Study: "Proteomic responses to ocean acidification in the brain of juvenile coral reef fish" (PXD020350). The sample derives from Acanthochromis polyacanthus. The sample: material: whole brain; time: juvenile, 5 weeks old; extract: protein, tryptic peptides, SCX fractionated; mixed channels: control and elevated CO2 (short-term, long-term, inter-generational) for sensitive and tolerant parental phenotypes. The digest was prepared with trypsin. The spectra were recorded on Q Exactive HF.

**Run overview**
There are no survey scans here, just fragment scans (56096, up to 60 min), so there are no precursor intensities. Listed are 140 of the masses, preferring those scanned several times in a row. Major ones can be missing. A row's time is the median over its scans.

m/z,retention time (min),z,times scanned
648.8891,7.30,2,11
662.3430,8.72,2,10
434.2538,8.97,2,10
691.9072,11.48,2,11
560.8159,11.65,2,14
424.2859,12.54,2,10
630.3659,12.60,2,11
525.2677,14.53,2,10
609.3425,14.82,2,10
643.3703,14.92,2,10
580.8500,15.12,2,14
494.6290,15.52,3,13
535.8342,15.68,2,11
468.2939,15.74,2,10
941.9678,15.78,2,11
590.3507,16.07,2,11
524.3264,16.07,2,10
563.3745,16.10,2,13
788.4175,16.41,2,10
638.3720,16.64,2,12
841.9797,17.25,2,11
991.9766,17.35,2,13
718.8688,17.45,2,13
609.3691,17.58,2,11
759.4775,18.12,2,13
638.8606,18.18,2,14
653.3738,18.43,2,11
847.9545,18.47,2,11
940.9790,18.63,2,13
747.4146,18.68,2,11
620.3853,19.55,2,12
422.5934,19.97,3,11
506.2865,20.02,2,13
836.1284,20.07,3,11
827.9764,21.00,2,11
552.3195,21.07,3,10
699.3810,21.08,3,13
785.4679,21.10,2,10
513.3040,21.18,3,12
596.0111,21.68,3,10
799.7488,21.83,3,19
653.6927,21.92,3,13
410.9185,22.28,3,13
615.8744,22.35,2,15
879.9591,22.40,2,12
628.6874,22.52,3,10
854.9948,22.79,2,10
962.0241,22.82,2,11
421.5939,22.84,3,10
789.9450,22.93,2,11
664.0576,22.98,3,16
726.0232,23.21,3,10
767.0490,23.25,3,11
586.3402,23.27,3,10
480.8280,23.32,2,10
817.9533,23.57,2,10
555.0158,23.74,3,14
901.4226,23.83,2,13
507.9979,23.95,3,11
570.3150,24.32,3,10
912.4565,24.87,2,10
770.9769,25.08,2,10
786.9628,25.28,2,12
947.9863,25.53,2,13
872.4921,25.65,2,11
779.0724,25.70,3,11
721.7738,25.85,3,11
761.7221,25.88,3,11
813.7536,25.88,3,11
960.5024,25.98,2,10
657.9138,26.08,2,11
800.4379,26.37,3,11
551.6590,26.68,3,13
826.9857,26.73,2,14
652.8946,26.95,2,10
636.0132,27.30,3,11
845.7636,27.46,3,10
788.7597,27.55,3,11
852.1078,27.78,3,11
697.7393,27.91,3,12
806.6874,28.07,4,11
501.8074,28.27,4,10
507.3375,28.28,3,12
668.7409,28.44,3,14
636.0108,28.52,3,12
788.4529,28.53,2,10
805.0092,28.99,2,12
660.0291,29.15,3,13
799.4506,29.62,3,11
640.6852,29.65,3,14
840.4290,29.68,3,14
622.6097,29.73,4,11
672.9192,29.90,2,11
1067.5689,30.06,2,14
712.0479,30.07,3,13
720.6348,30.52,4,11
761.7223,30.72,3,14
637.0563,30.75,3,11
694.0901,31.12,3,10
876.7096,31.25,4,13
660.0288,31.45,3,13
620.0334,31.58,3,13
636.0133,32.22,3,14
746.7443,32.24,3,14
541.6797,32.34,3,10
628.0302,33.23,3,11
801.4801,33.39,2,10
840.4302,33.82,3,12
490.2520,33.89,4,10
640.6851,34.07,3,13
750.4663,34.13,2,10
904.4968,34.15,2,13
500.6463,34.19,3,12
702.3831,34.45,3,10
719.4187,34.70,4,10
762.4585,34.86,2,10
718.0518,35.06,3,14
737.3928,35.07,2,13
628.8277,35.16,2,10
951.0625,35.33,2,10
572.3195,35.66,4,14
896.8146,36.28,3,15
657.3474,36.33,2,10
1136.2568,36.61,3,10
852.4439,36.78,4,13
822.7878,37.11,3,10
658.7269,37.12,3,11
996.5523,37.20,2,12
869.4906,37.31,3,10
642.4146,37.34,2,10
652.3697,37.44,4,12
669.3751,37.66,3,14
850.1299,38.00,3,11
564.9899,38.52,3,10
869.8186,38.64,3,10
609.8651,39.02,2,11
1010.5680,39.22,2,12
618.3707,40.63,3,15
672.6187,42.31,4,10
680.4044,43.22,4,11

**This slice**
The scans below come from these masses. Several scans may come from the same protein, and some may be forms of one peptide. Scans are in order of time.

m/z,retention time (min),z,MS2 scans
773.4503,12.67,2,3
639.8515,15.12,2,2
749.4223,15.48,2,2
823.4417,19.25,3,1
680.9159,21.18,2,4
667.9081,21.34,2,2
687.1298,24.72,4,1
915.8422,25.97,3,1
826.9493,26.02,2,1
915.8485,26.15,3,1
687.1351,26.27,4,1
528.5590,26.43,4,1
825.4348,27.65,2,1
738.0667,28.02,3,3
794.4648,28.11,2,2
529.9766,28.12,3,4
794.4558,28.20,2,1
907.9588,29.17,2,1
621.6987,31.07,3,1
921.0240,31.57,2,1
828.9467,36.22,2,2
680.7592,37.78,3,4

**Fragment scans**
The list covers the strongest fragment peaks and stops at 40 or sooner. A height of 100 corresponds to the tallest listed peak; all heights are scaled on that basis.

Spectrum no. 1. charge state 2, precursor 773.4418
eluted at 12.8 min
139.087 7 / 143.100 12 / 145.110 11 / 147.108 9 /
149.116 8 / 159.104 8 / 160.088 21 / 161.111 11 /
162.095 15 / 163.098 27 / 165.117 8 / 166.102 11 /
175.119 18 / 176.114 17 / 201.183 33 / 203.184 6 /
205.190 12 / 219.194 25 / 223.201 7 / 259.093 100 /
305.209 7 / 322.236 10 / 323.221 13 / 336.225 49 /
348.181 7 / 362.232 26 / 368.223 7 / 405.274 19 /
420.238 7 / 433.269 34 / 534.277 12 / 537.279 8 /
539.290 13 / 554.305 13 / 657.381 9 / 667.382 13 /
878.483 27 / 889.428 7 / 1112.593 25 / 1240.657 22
Labelled peaks: none
Candidate sequences: none found

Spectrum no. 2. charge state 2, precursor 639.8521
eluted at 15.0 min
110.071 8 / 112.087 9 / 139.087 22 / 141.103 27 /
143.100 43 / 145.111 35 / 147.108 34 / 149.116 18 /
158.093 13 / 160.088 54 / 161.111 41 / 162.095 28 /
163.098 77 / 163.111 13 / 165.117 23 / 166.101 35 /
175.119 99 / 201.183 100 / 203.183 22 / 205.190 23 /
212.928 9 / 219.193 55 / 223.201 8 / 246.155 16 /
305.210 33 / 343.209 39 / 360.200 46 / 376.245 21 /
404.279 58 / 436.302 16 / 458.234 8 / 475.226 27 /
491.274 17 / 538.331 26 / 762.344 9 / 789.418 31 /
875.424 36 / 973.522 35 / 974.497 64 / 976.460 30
Labelled peaks: 175.12 [y1+], 404.28 [b1+], 360.20 [y3+], 875.42 [y8+], 305.21 [intact tag], 475.23 [y4+], 158.09 [y1-NH3+], 762.34 [y7+], 112.09 [imm. R-NH3]
Candidate sequences:
- [iTRAQ8plex]-VLTADDANR (prob. 99%)

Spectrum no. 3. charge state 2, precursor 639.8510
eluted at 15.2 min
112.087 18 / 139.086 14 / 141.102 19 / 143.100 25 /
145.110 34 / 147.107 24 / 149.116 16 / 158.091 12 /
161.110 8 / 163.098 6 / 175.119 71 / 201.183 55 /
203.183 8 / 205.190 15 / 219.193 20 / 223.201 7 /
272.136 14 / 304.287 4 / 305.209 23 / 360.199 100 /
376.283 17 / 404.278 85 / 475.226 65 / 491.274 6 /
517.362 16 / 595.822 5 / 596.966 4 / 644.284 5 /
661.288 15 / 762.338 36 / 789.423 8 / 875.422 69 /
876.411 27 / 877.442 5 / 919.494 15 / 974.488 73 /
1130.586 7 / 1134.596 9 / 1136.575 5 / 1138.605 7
Same precursor as scan 2 and at about the same time. Shared peaks include scan 2's b1+, y1+, y3+, y4+, y7+ and y8+.
Labelled peaks: 360.20 [y3+], 404.28 [b1+], 175.12 [y1+], 875.42 [y8+], 475.23 [y4+], 762.34 [y7+], 112.09 [imm. R-NH3], 376.28 [a1+], 517.36 [b2+], 919.49 [b6+], 661.29 [y6+], 272.14 [y2-NH3+], 158.09 [y1-NH3+]
Candidate sequences:
- [iTRAQ8plex]-VLTADDANR (prob. 99%)

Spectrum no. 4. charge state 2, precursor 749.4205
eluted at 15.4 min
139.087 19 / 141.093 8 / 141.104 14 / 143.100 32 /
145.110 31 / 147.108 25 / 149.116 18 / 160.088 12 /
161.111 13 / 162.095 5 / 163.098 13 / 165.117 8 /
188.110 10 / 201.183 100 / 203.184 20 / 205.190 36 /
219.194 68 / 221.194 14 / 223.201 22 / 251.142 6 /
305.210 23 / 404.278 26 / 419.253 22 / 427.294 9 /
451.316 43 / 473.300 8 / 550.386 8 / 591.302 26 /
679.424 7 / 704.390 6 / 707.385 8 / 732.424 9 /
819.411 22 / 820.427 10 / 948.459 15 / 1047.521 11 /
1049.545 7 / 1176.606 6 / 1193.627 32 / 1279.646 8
Labelled peaks: 451.32 [y1+], 591.30 [b3+], 305.21 [intact tag], 819.41 [b5+], 419.25 [b1+], 948.46 [b6+], 1047.52 [b7+], 550.39 [y2+], 679.42 [y3+], 704.39 [b4+]
Candidate sequences:
- [iTRAQ8plex]-NGDLDEVK[iTRAQ8plex] (prob. 99%)

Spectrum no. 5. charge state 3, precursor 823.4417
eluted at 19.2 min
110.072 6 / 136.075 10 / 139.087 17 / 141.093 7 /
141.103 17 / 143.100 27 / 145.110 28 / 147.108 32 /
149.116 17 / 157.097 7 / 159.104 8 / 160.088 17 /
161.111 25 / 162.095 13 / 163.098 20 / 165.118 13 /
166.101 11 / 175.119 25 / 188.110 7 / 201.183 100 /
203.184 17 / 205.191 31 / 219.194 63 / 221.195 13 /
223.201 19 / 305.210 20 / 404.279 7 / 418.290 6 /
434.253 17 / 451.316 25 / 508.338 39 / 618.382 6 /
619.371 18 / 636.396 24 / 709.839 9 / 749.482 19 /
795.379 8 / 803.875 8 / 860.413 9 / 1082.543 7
Labelled peaks: 508.34 [y2+], 451.32 [y1+], 636.40 [y3+], 305.21 [intact tag], 749.48 [y4+], 619.37 [y3-NH3+], 434.25 [b1+], 709.84 [b10++], 860.41 [b13++], 803.88 [b12++], 618.38 [y3-H2O+]
Candidate sequences:
- [iTRAQ8plex]-ETVRPGEDDDTSLIQGK[iTRAQ8plex] (prob. 90%)

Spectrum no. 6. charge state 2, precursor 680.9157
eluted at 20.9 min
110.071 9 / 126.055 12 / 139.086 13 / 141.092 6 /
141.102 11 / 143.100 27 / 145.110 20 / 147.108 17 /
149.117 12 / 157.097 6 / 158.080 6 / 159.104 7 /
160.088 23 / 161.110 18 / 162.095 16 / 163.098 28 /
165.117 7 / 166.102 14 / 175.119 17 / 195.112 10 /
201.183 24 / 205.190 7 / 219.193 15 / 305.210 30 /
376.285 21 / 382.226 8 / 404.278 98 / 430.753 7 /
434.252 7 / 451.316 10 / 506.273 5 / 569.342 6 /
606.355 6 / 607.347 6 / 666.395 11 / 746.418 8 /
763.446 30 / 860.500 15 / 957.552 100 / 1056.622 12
Labelled peaks: 957.55 [y9+], 404.28 [b1+], 763.45 [y7+], 376.29 [a1+], 175.12 [y1+], 860.50 [y8+], 666.40 [y6+], 195.11 [PP internal], 746.42 [y7-NH3+], 382.23 [y7++], 430.75 [y8++], 569.34 [y5+]
Candidate sequences:
- [iTRAQ8plex]-VPPPPPPLSR (prob. 99%)

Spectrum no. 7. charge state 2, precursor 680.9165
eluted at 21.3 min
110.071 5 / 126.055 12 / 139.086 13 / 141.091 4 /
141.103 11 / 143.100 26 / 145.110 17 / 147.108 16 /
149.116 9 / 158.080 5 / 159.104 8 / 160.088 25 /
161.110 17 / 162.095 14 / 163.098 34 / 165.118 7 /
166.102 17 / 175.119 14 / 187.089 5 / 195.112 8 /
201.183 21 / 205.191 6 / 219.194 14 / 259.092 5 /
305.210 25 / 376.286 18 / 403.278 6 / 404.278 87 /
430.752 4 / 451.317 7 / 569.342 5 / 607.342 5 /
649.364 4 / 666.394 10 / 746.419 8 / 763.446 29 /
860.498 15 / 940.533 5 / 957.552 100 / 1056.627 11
The same precursor as scan 6 and at about the same time. Recurring here: that scan's b1+, y1+, y5+, y6+, y7+, y8+, y8++ and y9+.
Labelled peaks: 957.55 [y9+], 404.28 [b1+], 763.45 [y7+], 305.21 [intact tag], 376.29 [a1+], 860.50 [y8+], 175.12 [y1+], 666.39 [y6+], 195.11 [PP internal], 746.42 [y7-NH3+], 940.53 [y9-NH3+], 569.34 [y5+], 430.75 [y8++], 649.36 [y6-NH3+]
Candidate sequences:
- [iTRAQ8plex]-VPPPPPPLSR (prob. 99%)

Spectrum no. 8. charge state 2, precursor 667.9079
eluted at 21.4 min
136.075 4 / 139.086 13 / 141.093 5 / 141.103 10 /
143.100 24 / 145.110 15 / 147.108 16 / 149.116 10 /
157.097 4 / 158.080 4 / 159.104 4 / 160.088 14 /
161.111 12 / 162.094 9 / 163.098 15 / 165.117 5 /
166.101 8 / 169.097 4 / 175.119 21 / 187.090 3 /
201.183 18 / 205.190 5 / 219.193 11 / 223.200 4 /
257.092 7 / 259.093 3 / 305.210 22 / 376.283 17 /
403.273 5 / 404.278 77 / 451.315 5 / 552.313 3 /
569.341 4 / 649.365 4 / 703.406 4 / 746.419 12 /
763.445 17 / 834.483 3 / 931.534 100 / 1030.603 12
Labelled peaks: none
Candidate sequences: none found

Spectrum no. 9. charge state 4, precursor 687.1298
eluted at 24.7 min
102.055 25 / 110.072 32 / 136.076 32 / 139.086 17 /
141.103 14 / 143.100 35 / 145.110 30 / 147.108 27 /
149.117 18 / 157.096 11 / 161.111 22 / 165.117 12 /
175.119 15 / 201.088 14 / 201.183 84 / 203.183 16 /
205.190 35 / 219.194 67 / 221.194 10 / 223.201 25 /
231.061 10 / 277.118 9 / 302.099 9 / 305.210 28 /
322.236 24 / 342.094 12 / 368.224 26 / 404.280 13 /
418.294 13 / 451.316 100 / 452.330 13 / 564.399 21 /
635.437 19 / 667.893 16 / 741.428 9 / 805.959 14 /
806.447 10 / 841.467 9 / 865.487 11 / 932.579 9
Labelled peaks: 451.32 [y1+], 305.21 [intact tag], 102.06 [imm. E], 564.40 [y2+], 635.44 [y3+], 667.89 [b8++], 841.47 [b11++], 741.43 [b9++]
Candidate sequences:
- [iTRAQ8plex]-K[iTRAQ8plex]GPDGLSAFEAAENDAIK[iTRAQ8plex] (prob. 90%)

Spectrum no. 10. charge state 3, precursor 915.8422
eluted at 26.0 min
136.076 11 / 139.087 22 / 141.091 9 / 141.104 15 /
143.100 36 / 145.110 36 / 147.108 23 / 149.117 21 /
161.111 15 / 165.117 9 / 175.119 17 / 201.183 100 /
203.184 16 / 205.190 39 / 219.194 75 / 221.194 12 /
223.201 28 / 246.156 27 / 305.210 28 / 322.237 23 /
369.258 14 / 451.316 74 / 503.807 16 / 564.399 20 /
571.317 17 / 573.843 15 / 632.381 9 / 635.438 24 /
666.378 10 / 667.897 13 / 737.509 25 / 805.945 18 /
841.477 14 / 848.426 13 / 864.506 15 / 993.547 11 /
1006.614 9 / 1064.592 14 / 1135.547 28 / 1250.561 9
Same neutral mass as scan 9, at another charge. The peaks in common include that scan's b8++, b11++, y1+, y2+ and y3+.
Labelled peaks: 451.32 [y1+], 305.21 [intact tag], 737.51 [b1+], 635.44 [y3+], 564.40 [y2+], 805.95 [b10++], 503.81 [b4++], 864.51 [y5+], 369.26 [b1++], 841.48 [b11++], 1064.59 [y7+], 667.90 [b8++], 993.55 [y6+], 1006.61 [b4+], 632.38 [b7++]
Candidate sequences:
- [iTRAQ8plex]-K[iTRAQ8plex]GPDGLSAFEAAENDAIK[iTRAQ8plex] (prob. 99%)

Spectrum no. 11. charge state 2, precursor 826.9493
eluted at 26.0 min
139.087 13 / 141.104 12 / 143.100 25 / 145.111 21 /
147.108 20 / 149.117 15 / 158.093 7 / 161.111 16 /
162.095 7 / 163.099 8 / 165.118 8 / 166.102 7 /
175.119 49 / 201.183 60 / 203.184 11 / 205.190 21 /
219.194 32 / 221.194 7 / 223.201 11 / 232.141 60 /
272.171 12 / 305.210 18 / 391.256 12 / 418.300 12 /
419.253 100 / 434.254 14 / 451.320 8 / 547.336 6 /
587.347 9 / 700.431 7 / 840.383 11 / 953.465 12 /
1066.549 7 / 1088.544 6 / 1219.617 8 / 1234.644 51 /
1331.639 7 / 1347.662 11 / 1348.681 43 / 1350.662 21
Labelled peaks: 419.25 [b1+], 232.14 [y2+], 1234.64 [y12+], 175.12 [y1+], 305.21 [intact tag], 391.26 [a1+], 953.47 [y9+], 840.38 [y8+], 587.35 [b3+], 1066.55 [y10+], 158.09 [y1-NH3+], 700.43 [b4+]
Candidate sequences:
- [iTRAQ8plex]-NPALLSTASFDGR (prob. 99%)

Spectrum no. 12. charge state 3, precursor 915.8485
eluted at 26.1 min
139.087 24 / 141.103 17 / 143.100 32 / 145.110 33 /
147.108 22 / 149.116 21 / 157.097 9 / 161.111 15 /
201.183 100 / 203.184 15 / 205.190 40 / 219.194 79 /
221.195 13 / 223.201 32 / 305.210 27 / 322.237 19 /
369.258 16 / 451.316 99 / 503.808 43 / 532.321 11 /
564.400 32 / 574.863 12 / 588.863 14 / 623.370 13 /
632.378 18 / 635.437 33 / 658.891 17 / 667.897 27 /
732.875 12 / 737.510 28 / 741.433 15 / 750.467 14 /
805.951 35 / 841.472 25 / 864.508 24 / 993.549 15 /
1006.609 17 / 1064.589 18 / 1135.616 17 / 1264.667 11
Same precursor as scan 10 and at about the same time. The peaks in common include scan 10's b10++, b11++, y1+, y2+, y3+, y5+, y6+ and y7+.
Labelled peaks: 451.32 [y1+], 503.81 [b4++], 805.95 [b10++], 635.44 [y3+], 564.40 [y2+], 737.51 [b1+], 667.90 [b8++], 305.21 [intact tag], 841.47 [b11++], 864.51 [y5+], 1064.59 [y7+], 632.38 [b7++], 658.89 [b8-H2O++], 1135.62 [y8+], 1006.61 [b4+], 369.26 [b1++], 741.43 [b9++], 993.55 [y6+], 750.47 [y4+], 588.86 [b6++], 623.37 [b7-H2O++], 732.88 [y11-H2O++], 532.32 [b5++], 1264.67 [y9+]
Candidate sequences:
- [iTRAQ8plex]-K[iTRAQ8plex]GPDGLSAFEAAENDAIK[iTRAQ8plex] (prob. 90%)

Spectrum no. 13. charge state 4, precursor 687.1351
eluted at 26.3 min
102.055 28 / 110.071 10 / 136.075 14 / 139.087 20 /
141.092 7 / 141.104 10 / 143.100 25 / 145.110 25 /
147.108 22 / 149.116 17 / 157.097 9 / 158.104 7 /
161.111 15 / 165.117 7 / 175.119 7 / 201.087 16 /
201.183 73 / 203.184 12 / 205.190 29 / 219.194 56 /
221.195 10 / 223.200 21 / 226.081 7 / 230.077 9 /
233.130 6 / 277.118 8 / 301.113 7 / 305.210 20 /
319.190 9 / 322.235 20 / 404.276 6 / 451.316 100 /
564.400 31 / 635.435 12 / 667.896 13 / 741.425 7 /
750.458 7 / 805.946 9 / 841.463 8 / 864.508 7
Same neutral mass as scan 10, at another charge and at about the same time. Shared peaks include that scan's b8++, b10++, b11++, y1+, y2+, y3+ and y5+.
Labelled peaks: 451.32 [y1+], 564.40 [y2+], 102.06 [imm. E], 305.21 [intact tag], 667.90 [b8++], 635.44 [y3+], 805.95 [b10++], 841.46 [b11++], 741.43 [b9++], 750.46 [y4+], 301.11 [NDA internal], 864.51 [y5+]
Candidate sequences:
- [iTRAQ8plex]-K[iTRAQ8plex]GPDGLSAFEAAENDAIK[iTRAQ8plex] (prob. 99%)

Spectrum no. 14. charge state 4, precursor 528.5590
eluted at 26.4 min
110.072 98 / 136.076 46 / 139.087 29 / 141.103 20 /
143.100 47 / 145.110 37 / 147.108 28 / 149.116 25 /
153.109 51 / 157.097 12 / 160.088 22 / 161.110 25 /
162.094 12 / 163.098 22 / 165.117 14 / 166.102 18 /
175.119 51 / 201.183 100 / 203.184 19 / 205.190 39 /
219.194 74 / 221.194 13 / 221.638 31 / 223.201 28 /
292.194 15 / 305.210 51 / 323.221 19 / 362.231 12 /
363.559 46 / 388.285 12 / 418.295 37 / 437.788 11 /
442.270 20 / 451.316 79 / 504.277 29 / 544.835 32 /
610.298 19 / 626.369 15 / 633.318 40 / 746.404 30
Labelled peaks: 110.07 [imm. H], 175.12 [y1+], 305.21 [intact tag], 136.08 [imm. Y], 363.56 [b4+++], 633.32 [y5+], 544.84 [b4++], 221.64 [b1++], 746.40 [y6+], 504.28 [y4+], 442.27 [b1+], 626.37 [b5++], 292.19 [b2+++], 437.79 [b2++]
Candidate sequences:
- [iTRAQ8plex]-HK[iTRAQ8plex]VDYLLESLER at M+1 (prob. 99%)

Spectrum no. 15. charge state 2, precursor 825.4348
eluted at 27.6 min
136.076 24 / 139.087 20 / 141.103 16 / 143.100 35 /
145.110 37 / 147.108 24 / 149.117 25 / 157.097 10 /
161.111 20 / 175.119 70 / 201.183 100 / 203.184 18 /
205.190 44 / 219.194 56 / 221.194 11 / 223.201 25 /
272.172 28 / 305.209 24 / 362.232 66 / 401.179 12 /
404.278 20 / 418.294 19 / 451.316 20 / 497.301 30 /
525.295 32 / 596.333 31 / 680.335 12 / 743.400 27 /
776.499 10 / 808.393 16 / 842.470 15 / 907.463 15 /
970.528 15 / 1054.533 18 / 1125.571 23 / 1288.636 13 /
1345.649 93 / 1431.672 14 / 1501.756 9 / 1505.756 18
Labelled peaks: 175.12 [y1+], 362.23 [b1+], 525.30 [b2+], 596.33 [b3+], 497.30 [a2+], 743.40 [b4+], 305.21 [intact tag], 136.08 [imm. Y], 1125.57 [y9+], 1054.53 [y8+], 808.39 [y6+], 970.53 [b6+], 907.46 [y7+], 842.47 [b5+], 1288.64 [y10+], 401.18 [y3-NH3+], 680.34 [y5+]
Candidate sequences:
- [iTRAQ8plex]-GYAFVQYVNER (prob. 99%)

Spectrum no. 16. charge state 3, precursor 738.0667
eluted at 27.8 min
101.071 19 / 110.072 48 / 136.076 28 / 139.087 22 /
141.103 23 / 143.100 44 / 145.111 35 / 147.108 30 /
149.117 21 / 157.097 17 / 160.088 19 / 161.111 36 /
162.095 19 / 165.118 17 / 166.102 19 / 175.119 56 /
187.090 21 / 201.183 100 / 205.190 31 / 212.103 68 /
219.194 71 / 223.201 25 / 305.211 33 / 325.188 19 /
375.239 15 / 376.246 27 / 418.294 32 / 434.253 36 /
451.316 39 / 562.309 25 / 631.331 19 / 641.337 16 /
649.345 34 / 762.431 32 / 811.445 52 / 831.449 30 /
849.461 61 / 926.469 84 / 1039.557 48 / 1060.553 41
Labelled peaks: 926.47 [y8+], 212.10 [PN internal], 849.46 [b5+], 175.12 [y1+], 811.45 [y7+], 1039.56 [y9+], 110.07 [imm. H], 1060.55 [b7+], 434.25 [b1+], 649.35 [b3+], 305.21 [intact tag], 762.43 [b4+], 831.45 [b5-H2O+], 562.31 [b2+], 325.19 [PNI internal], 631.33 [b3-H2O+], 101.07 [imm. Q], 641.34 [y5+], 375.24 [y3+]
Candidate sequences:
- [iTRAQ8plex]-EQSLSPNILN[Deamidated]GLHEISR (prob. 99%)

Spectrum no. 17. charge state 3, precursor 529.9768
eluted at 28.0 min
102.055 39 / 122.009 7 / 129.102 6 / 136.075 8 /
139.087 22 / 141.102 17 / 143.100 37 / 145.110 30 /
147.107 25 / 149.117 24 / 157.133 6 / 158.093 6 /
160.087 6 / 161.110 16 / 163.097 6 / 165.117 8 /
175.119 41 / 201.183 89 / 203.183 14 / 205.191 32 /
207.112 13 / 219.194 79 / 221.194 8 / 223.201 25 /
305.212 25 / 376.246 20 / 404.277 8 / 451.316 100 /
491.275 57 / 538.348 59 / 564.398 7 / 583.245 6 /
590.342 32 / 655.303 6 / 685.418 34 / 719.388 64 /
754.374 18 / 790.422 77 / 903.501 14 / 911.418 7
Labelled peaks: 451.32 [y1+], 790.42 [b5+], 719.39 [b4+], 538.35 [y2+], 491.28 [b2+], 102.06 [imm. E], 685.42 [y3+], 590.34 [b3+], 305.21 [intact tag], 376.25 [b1+], 903.50 [b6+]
Candidate sequences:
- [iTRAQ8plex]-ADVEAIFSK[iTRAQ8plex] (prob. 99%)

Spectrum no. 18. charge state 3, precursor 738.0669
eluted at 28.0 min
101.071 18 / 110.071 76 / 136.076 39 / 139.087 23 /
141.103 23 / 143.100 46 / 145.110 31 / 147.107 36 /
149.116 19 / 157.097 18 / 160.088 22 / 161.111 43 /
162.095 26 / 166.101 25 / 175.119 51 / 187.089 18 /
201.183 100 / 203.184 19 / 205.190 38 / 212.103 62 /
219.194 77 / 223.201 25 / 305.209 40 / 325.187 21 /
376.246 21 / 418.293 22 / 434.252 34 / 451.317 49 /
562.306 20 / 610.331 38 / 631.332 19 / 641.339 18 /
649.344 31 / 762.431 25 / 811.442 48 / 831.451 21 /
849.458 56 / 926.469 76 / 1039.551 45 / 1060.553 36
Same precursor as scan 16 and at about the same time. Recurring here: that scan's b4+, b5+, b7+, y1+, y5+, y7+, y8+ and y9+.
Labelled peaks: 926.47 [y8+], 110.07 [imm. H], 849.46 [b5+], 175.12 [y1+], 811.44 [y7+], 1039.55 [y9+], 1060.55 [b7+], 434.25 [b1+], 649.34 [b3+], 762.43 [b4+], 325.19 [PNI internal], 831.45 [b5-H2O+], 562.31 [b2+], 631.33 [b3-H2O+], 101.07 [imm. Q], 641.34 [y5+]
Candidate sequences:
- [iTRAQ8plex]-EQSLSPNILN[Deamidated]GLHEISR (prob. 99%)

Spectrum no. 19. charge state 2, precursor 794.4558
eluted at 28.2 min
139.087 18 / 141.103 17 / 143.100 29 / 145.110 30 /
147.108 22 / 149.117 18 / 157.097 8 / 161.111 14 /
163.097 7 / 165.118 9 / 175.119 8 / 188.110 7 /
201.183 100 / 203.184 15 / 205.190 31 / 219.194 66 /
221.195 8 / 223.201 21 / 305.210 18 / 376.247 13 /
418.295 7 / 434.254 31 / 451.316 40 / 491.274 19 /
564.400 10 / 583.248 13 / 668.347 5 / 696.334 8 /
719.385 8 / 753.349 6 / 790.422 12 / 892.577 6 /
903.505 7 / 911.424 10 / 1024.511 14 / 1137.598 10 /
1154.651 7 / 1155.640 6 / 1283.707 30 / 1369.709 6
The same neutral mass as scan 17, at another charge and at about the same time. The peaks in common include that scan's b1+, b2+, b4+, b5+, b6+ and y1+.
Labelled peaks: 451.32 [y1+], 491.27 [b2+], 305.21 [intact tag], 376.25 [b1+], 790.42 [b5+], 1137.60 [b8+], 719.39 [b4+], 903.51 [b6+]
Candidate sequences:
- [iTRAQ8plex]-ADVEAIFSK[iTRAQ8plex] (prob. 90%)

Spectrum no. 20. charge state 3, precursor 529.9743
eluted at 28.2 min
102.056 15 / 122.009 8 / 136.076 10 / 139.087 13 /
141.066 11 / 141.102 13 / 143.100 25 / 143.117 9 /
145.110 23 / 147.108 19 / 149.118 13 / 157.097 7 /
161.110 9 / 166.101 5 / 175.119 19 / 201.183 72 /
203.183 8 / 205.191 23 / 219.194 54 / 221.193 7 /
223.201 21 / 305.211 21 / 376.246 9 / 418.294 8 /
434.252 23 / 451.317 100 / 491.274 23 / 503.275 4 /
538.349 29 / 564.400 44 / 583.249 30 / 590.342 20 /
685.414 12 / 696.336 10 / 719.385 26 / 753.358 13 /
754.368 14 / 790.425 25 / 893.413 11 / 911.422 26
Same neutral mass as scan 19, at another charge and at about the same time. The peaks in common include that scan's b1+, b2+, b4+, b5+ and y1+.
Labelled peaks: 451.32 [y1+], 538.35 [y2+], 719.39 [b4+], 790.43 [b5+], 491.27 [b2+], 305.21 [intact tag], 590.34 [b3+], 102.06 [imm. E], 685.41 [y3+], 376.25 [b1+]
Candidate sequences:
- [iTRAQ8plex]-ADVEAIFSK[iTRAQ8plex] (prob. 90%)

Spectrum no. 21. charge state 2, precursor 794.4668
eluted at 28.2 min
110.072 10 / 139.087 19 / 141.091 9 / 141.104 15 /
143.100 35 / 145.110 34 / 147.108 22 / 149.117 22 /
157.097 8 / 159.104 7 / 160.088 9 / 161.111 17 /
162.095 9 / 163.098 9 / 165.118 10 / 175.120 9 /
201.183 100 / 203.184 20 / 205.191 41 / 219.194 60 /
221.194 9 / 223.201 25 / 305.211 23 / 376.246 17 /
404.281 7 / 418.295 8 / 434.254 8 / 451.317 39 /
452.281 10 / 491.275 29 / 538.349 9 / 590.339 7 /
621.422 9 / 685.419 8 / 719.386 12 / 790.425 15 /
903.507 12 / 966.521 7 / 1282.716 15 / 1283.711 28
Same neutral mass as scan 17, in a different charge state and at about the same time. The peaks in common include scan 17's b2+, b3+, b4+, b5+, b6+, y1+, y2+ and y3+.
Labelled peaks: 451.32 [y1+], 491.28 [b2+], 305.21 [intact tag], 376.25 [b1+], 790.43 [b5+], 903.51 [b6+], 719.39 [b4+], 538.35 [y2+], 685.42 [y3+], 590.34 [b3+]
Candidate sequences:
- [iTRAQ8plex]-ADVEAIFSK[iTRAQ8plex] (prob. 99%)

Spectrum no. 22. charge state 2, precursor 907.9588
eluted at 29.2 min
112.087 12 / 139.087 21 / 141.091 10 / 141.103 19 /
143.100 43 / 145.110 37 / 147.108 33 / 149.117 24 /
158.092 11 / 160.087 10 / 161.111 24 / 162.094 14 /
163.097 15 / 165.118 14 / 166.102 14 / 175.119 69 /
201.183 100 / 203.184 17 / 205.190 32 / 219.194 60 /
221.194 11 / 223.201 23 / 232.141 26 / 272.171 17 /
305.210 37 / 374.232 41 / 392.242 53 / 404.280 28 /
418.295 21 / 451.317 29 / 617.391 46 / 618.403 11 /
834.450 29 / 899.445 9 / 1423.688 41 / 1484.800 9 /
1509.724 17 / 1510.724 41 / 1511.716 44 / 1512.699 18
Labelled peaks: 175.12 [y1+], 392.24 [b1+], 1423.69 [y12+], 834.45 [y7+], 112.09 [imm. R-NH3], 158.09 [y1-NH3+], 899.45 [p-NH3++]
Candidate sequences:
- [iTRAQ8plex]-SPEFTDAFVNVER (prob. 90%)

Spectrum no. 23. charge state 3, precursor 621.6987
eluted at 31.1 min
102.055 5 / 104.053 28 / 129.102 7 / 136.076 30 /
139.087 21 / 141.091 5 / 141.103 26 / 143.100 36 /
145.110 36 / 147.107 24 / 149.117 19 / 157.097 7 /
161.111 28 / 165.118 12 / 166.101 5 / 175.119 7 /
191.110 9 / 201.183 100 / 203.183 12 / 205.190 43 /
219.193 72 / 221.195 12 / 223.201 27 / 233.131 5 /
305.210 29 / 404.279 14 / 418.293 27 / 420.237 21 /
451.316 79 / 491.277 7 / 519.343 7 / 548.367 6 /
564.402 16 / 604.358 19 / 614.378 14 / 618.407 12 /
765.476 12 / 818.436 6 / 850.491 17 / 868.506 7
Labelled peaks: 451.32 [y1+], 136.08 [imm. Y], 305.21 [intact tag], 104.05 [imm. M], 418.29 [b1+], 850.49 [b5-H2O+], 564.40 [y2+], 618.41 [b3+], 765.48 [y5+], 868.51 [b5+], 519.34 [b2+]
Candidate sequences:
- [iTRAQ8plex]-ITVYSVMGGSLK[iTRAQ8plex] (prob. 99%)

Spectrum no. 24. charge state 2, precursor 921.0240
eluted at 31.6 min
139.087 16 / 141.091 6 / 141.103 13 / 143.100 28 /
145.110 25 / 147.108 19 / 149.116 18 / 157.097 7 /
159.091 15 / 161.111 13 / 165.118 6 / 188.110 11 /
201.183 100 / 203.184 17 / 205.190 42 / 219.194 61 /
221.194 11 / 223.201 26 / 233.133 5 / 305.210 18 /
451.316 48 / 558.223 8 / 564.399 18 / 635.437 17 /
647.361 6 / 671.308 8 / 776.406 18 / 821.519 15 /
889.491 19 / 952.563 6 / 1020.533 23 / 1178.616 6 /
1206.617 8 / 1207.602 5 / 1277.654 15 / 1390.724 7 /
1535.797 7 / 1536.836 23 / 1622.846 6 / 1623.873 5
Labelled peaks: 451.32 [y1+], 1020.53 [b6+], 889.49 [b5+], 776.41 [b4+], 305.21 [intact tag], 564.40 [y2+], 635.44 [y3+], 1277.65 [b8+], 821.52 [y4+], 159.09 [imm. W], 1206.62 [b7+], 1390.72 [b9+], 952.56 [y5+], 647.36 [b3+], 1178.62 [a7+]
Candidate sequences:
- [Acetyl]-GDK[iTRAQ8plex]ELMWALK[iTRAQ8plex] (prob. 99%)

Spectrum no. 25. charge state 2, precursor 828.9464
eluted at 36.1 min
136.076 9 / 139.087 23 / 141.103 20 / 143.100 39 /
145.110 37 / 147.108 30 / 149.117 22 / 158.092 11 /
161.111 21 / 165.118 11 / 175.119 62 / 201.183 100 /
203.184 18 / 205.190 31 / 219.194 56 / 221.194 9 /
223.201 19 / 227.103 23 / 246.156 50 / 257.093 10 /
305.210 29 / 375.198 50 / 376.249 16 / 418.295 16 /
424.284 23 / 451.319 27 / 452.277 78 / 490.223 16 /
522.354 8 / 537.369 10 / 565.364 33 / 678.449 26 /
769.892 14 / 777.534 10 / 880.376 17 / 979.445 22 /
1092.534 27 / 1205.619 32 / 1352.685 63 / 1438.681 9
Labelled peaks: 452.28 [b1+], 175.12 [y1+], 246.16 [y2+], 375.20 [y3+], 565.36 [b2+], 1205.62 [y10+], 305.21 [intact tag], 1092.53 [y9+], 678.45 [b3+], 424.28 [a1+], 979.45 [y8+], 880.38 [y7+], 490.22 [y4+], 158.09 [y1-NH3+], 537.37 [a2+]
Candidate sequences:
- [iTRAQ8plex]-FLLVNFEDEAR (prob. 99%)

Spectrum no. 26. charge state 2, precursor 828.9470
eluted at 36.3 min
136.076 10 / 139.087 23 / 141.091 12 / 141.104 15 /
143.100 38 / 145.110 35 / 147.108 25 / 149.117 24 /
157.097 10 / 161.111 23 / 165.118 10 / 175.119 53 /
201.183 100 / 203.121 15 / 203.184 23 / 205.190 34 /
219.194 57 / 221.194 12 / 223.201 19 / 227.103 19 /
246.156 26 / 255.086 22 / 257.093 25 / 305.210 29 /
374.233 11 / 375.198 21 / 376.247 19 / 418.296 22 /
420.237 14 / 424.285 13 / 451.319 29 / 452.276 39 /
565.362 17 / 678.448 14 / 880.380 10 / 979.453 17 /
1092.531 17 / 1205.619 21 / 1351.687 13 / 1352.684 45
Same precursor as scan 25 and at about the same time. Recurring here: that scan's b3+, y1+, y2+, y3+, y7+, y8+, y9+ and y10+.
Labelled peaks: 175.12 [y1+], 452.28 [b1+], 246.16 [y2+], 375.20 [y3+], 1205.62 [y10+], 1092.53 [y9+], 565.36 [b2+], 979.45 [y8+], 678.45 [b3+], 424.29 [a1+], 880.38 [y7+]
Candidate sequences:
- [iTRAQ8plex]-FLLVNFEDEAR (prob. 99%)

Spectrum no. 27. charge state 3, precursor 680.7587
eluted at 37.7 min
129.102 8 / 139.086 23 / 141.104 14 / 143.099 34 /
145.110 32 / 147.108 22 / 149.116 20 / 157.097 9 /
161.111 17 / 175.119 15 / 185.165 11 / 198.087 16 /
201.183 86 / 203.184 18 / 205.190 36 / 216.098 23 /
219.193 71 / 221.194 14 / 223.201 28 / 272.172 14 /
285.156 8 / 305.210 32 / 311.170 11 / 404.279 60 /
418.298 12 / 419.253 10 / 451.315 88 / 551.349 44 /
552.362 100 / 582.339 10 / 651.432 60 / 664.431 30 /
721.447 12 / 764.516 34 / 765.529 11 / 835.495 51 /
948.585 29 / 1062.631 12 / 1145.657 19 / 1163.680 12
Labelled peaks: 552.36 [y2+], 451.32 [y1+], 651.43 [y3+], 404.28 [b1+], 835.50 [b5+], 551.35 [b2+], 764.52 [y4+], 305.21 [intact tag], 664.43 [b3+], 948.59 [b6+], 216.10 [NT internal], 1145.66 [b8-H2O+], 198.09 [NT-H2O internal], 1062.63 [b7+], 1163.68 [b8+], 721.45 [b4+], 285.16 [IGN internal]
Candidate sequences:
- [iTRAQ8plex]-VFIGNLNTLLVTK[iTRAQ8plex] (prob. 99%)

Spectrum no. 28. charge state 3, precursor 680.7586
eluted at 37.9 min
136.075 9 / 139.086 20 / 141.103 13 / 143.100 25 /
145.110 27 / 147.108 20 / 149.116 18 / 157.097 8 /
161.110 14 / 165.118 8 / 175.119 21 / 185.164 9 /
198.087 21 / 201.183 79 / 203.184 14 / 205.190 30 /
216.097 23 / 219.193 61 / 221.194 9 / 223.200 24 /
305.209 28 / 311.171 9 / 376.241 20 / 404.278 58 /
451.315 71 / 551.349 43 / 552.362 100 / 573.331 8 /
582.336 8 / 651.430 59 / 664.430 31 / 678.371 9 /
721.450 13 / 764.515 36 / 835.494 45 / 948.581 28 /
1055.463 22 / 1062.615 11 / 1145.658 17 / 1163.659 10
The same precursor as scan 27 and at about the same time. Recurring here: scan 27's b5+, b6+, b7+, b8+, y1+, y2+, y3+ and y4+.
Labelled peaks: 552.36 [y2+], 451.32 [y1+], 651.43 [y3+], 404.28 [b1+], 835.49 [b5+], 551.35 [b2+], 764.52 [y4+], 664.43 [b3+], 948.58 [b6+], 305.21 [intact tag], 216.10 [NT internal], 198.09 [NT-H2O internal], 1145.66 [b8-H2O+], 721.45 [b4+], 1062.62 [b7+], 1163.66 [b8+]
Candidate sequences:
- [iTRAQ8plex]-VFIGNLNTLLVTK[iTRAQ8plex] (prob. 99%)

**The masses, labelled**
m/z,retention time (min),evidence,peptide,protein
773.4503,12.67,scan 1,not assigned,-
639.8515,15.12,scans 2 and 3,[iTRAQ8plex]-VLTADDANR,Myotrophin (A0A3Q1EQK5)
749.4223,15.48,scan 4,[iTRAQ8plex]-NGDLDEVK[iTRAQ8plex],Myotrophin (A0A3Q1EQK5)
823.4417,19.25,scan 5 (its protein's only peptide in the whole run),[iTRAQ8plex]-ETVRPGEDDDTSLIQGK[iTRAQ8plex],Transporter (A0A3Q1FWN5) (rests on one peptide)
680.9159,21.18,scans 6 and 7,[iTRAQ8plex]-VPPPPPPLSR,Zgc:55733 (A0A3Q1EMY6)
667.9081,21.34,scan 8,not assigned,-
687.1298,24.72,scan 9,[iTRAQ8plex]-K[iTRAQ8plex]GPDGLSAFEAAENDAIK[iTRAQ8plex],Myotrophin (A0A3Q1EQK5)
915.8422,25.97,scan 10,[iTRAQ8plex]-K[iTRAQ8plex]GPDGLSAFEAAENDAIK[iTRAQ8plex],Myotrophin (A0A3Q1EQK5)
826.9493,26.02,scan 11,[iTRAQ8plex]-NPALLSTASFDGR,Protein transport protein Sec31A (A0A3Q1GKV2)
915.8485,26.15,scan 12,[iTRAQ8plex]-K[iTRAQ8plex]GPDGLSAFEAAENDAIK[iTRAQ8plex],Myotrophin (A0A3Q1EQK5)
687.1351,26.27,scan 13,[iTRAQ8plex]-K[iTRAQ8plex]GPDGLSAFEAAENDAIK[iTRAQ8plex],Myotrophin (A0A3Q1EQK5)
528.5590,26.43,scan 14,[iTRAQ8plex]-HK[iTRAQ8plex]VDYLLESLER at M+1,Zgc:55733 (A0A3Q1EMY6)
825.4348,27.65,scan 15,[iTRAQ8plex]-GYAFVQYVNER,Zgc:55733 (A0A3Q1EMY6)
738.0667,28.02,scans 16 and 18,[iTRAQ8plex]-EQSLSPNILN[Deamidated]GLHEISR,Protein transport protein Sec31A (A0A3Q1GKV2)
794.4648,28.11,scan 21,[iTRAQ8plex]-ADVEAIFSK[iTRAQ8plex],Zgc:55733 (A0A3Q1EMY6)
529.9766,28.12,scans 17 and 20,[iTRAQ8plex]-ADVEAIFSK[iTRAQ8plex],Zgc:55733 (A0A3Q1EMY6)
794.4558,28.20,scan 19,[iTRAQ8plex]-ADVEAIFSK[iTRAQ8plex],Zgc:55733 (A0A3Q1EMY6)
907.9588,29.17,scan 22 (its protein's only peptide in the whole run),[iTRAQ8plex]-SPEFTDAFVNVER,UDP-glucuronosyltransferase (A0A3Q1GWM0) (rests on one peptide)
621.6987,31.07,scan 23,[iTRAQ8plex]-ITVYSVMGGSLK[iTRAQ8plex],Protein transport protein Sec31A (A0A3Q1GKV2)
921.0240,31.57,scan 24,[Acetyl]-GDK[iTRAQ8plex]ELMWALK[iTRAQ8plex],Myotrophin (A0A3Q1EQK5)
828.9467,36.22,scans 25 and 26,[iTRAQ8plex]-FLLVNFEDEAR,Protein transport protein Sec31A (A0A3Q1GKV2)
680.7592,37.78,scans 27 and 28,[iTRAQ8plex]-VFIGNLNTLLVTK[iTRAQ8plex],Zgc:55733 (A0A3Q1EMY6)

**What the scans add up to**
- Scans 2, 3, 4, 9, 10, 12, 13 and 24: 4 peptides of Myotrophin (A0A3Q1EQK5). These scans cover residues 2-19, 22-30 and 97-114 of its 118 residues.
- Scans 6, 7, 14, 15, 17, 19, 20, 21, 27 and 28: 5 peptides of Zgc:55733 (A0A3Q1EMY6). These scans cover residues 30-51, 63-73, 141-150 and 205-216 of its 306 residues.
- Scans 11, 16, 18, 23, 25 and 26: 4 peptides of Protein transport protein Sec31A (A0A3Q1GKV2). These scans cover residues 314-338, 473-483 and 1159-1175 of its 1220 residues.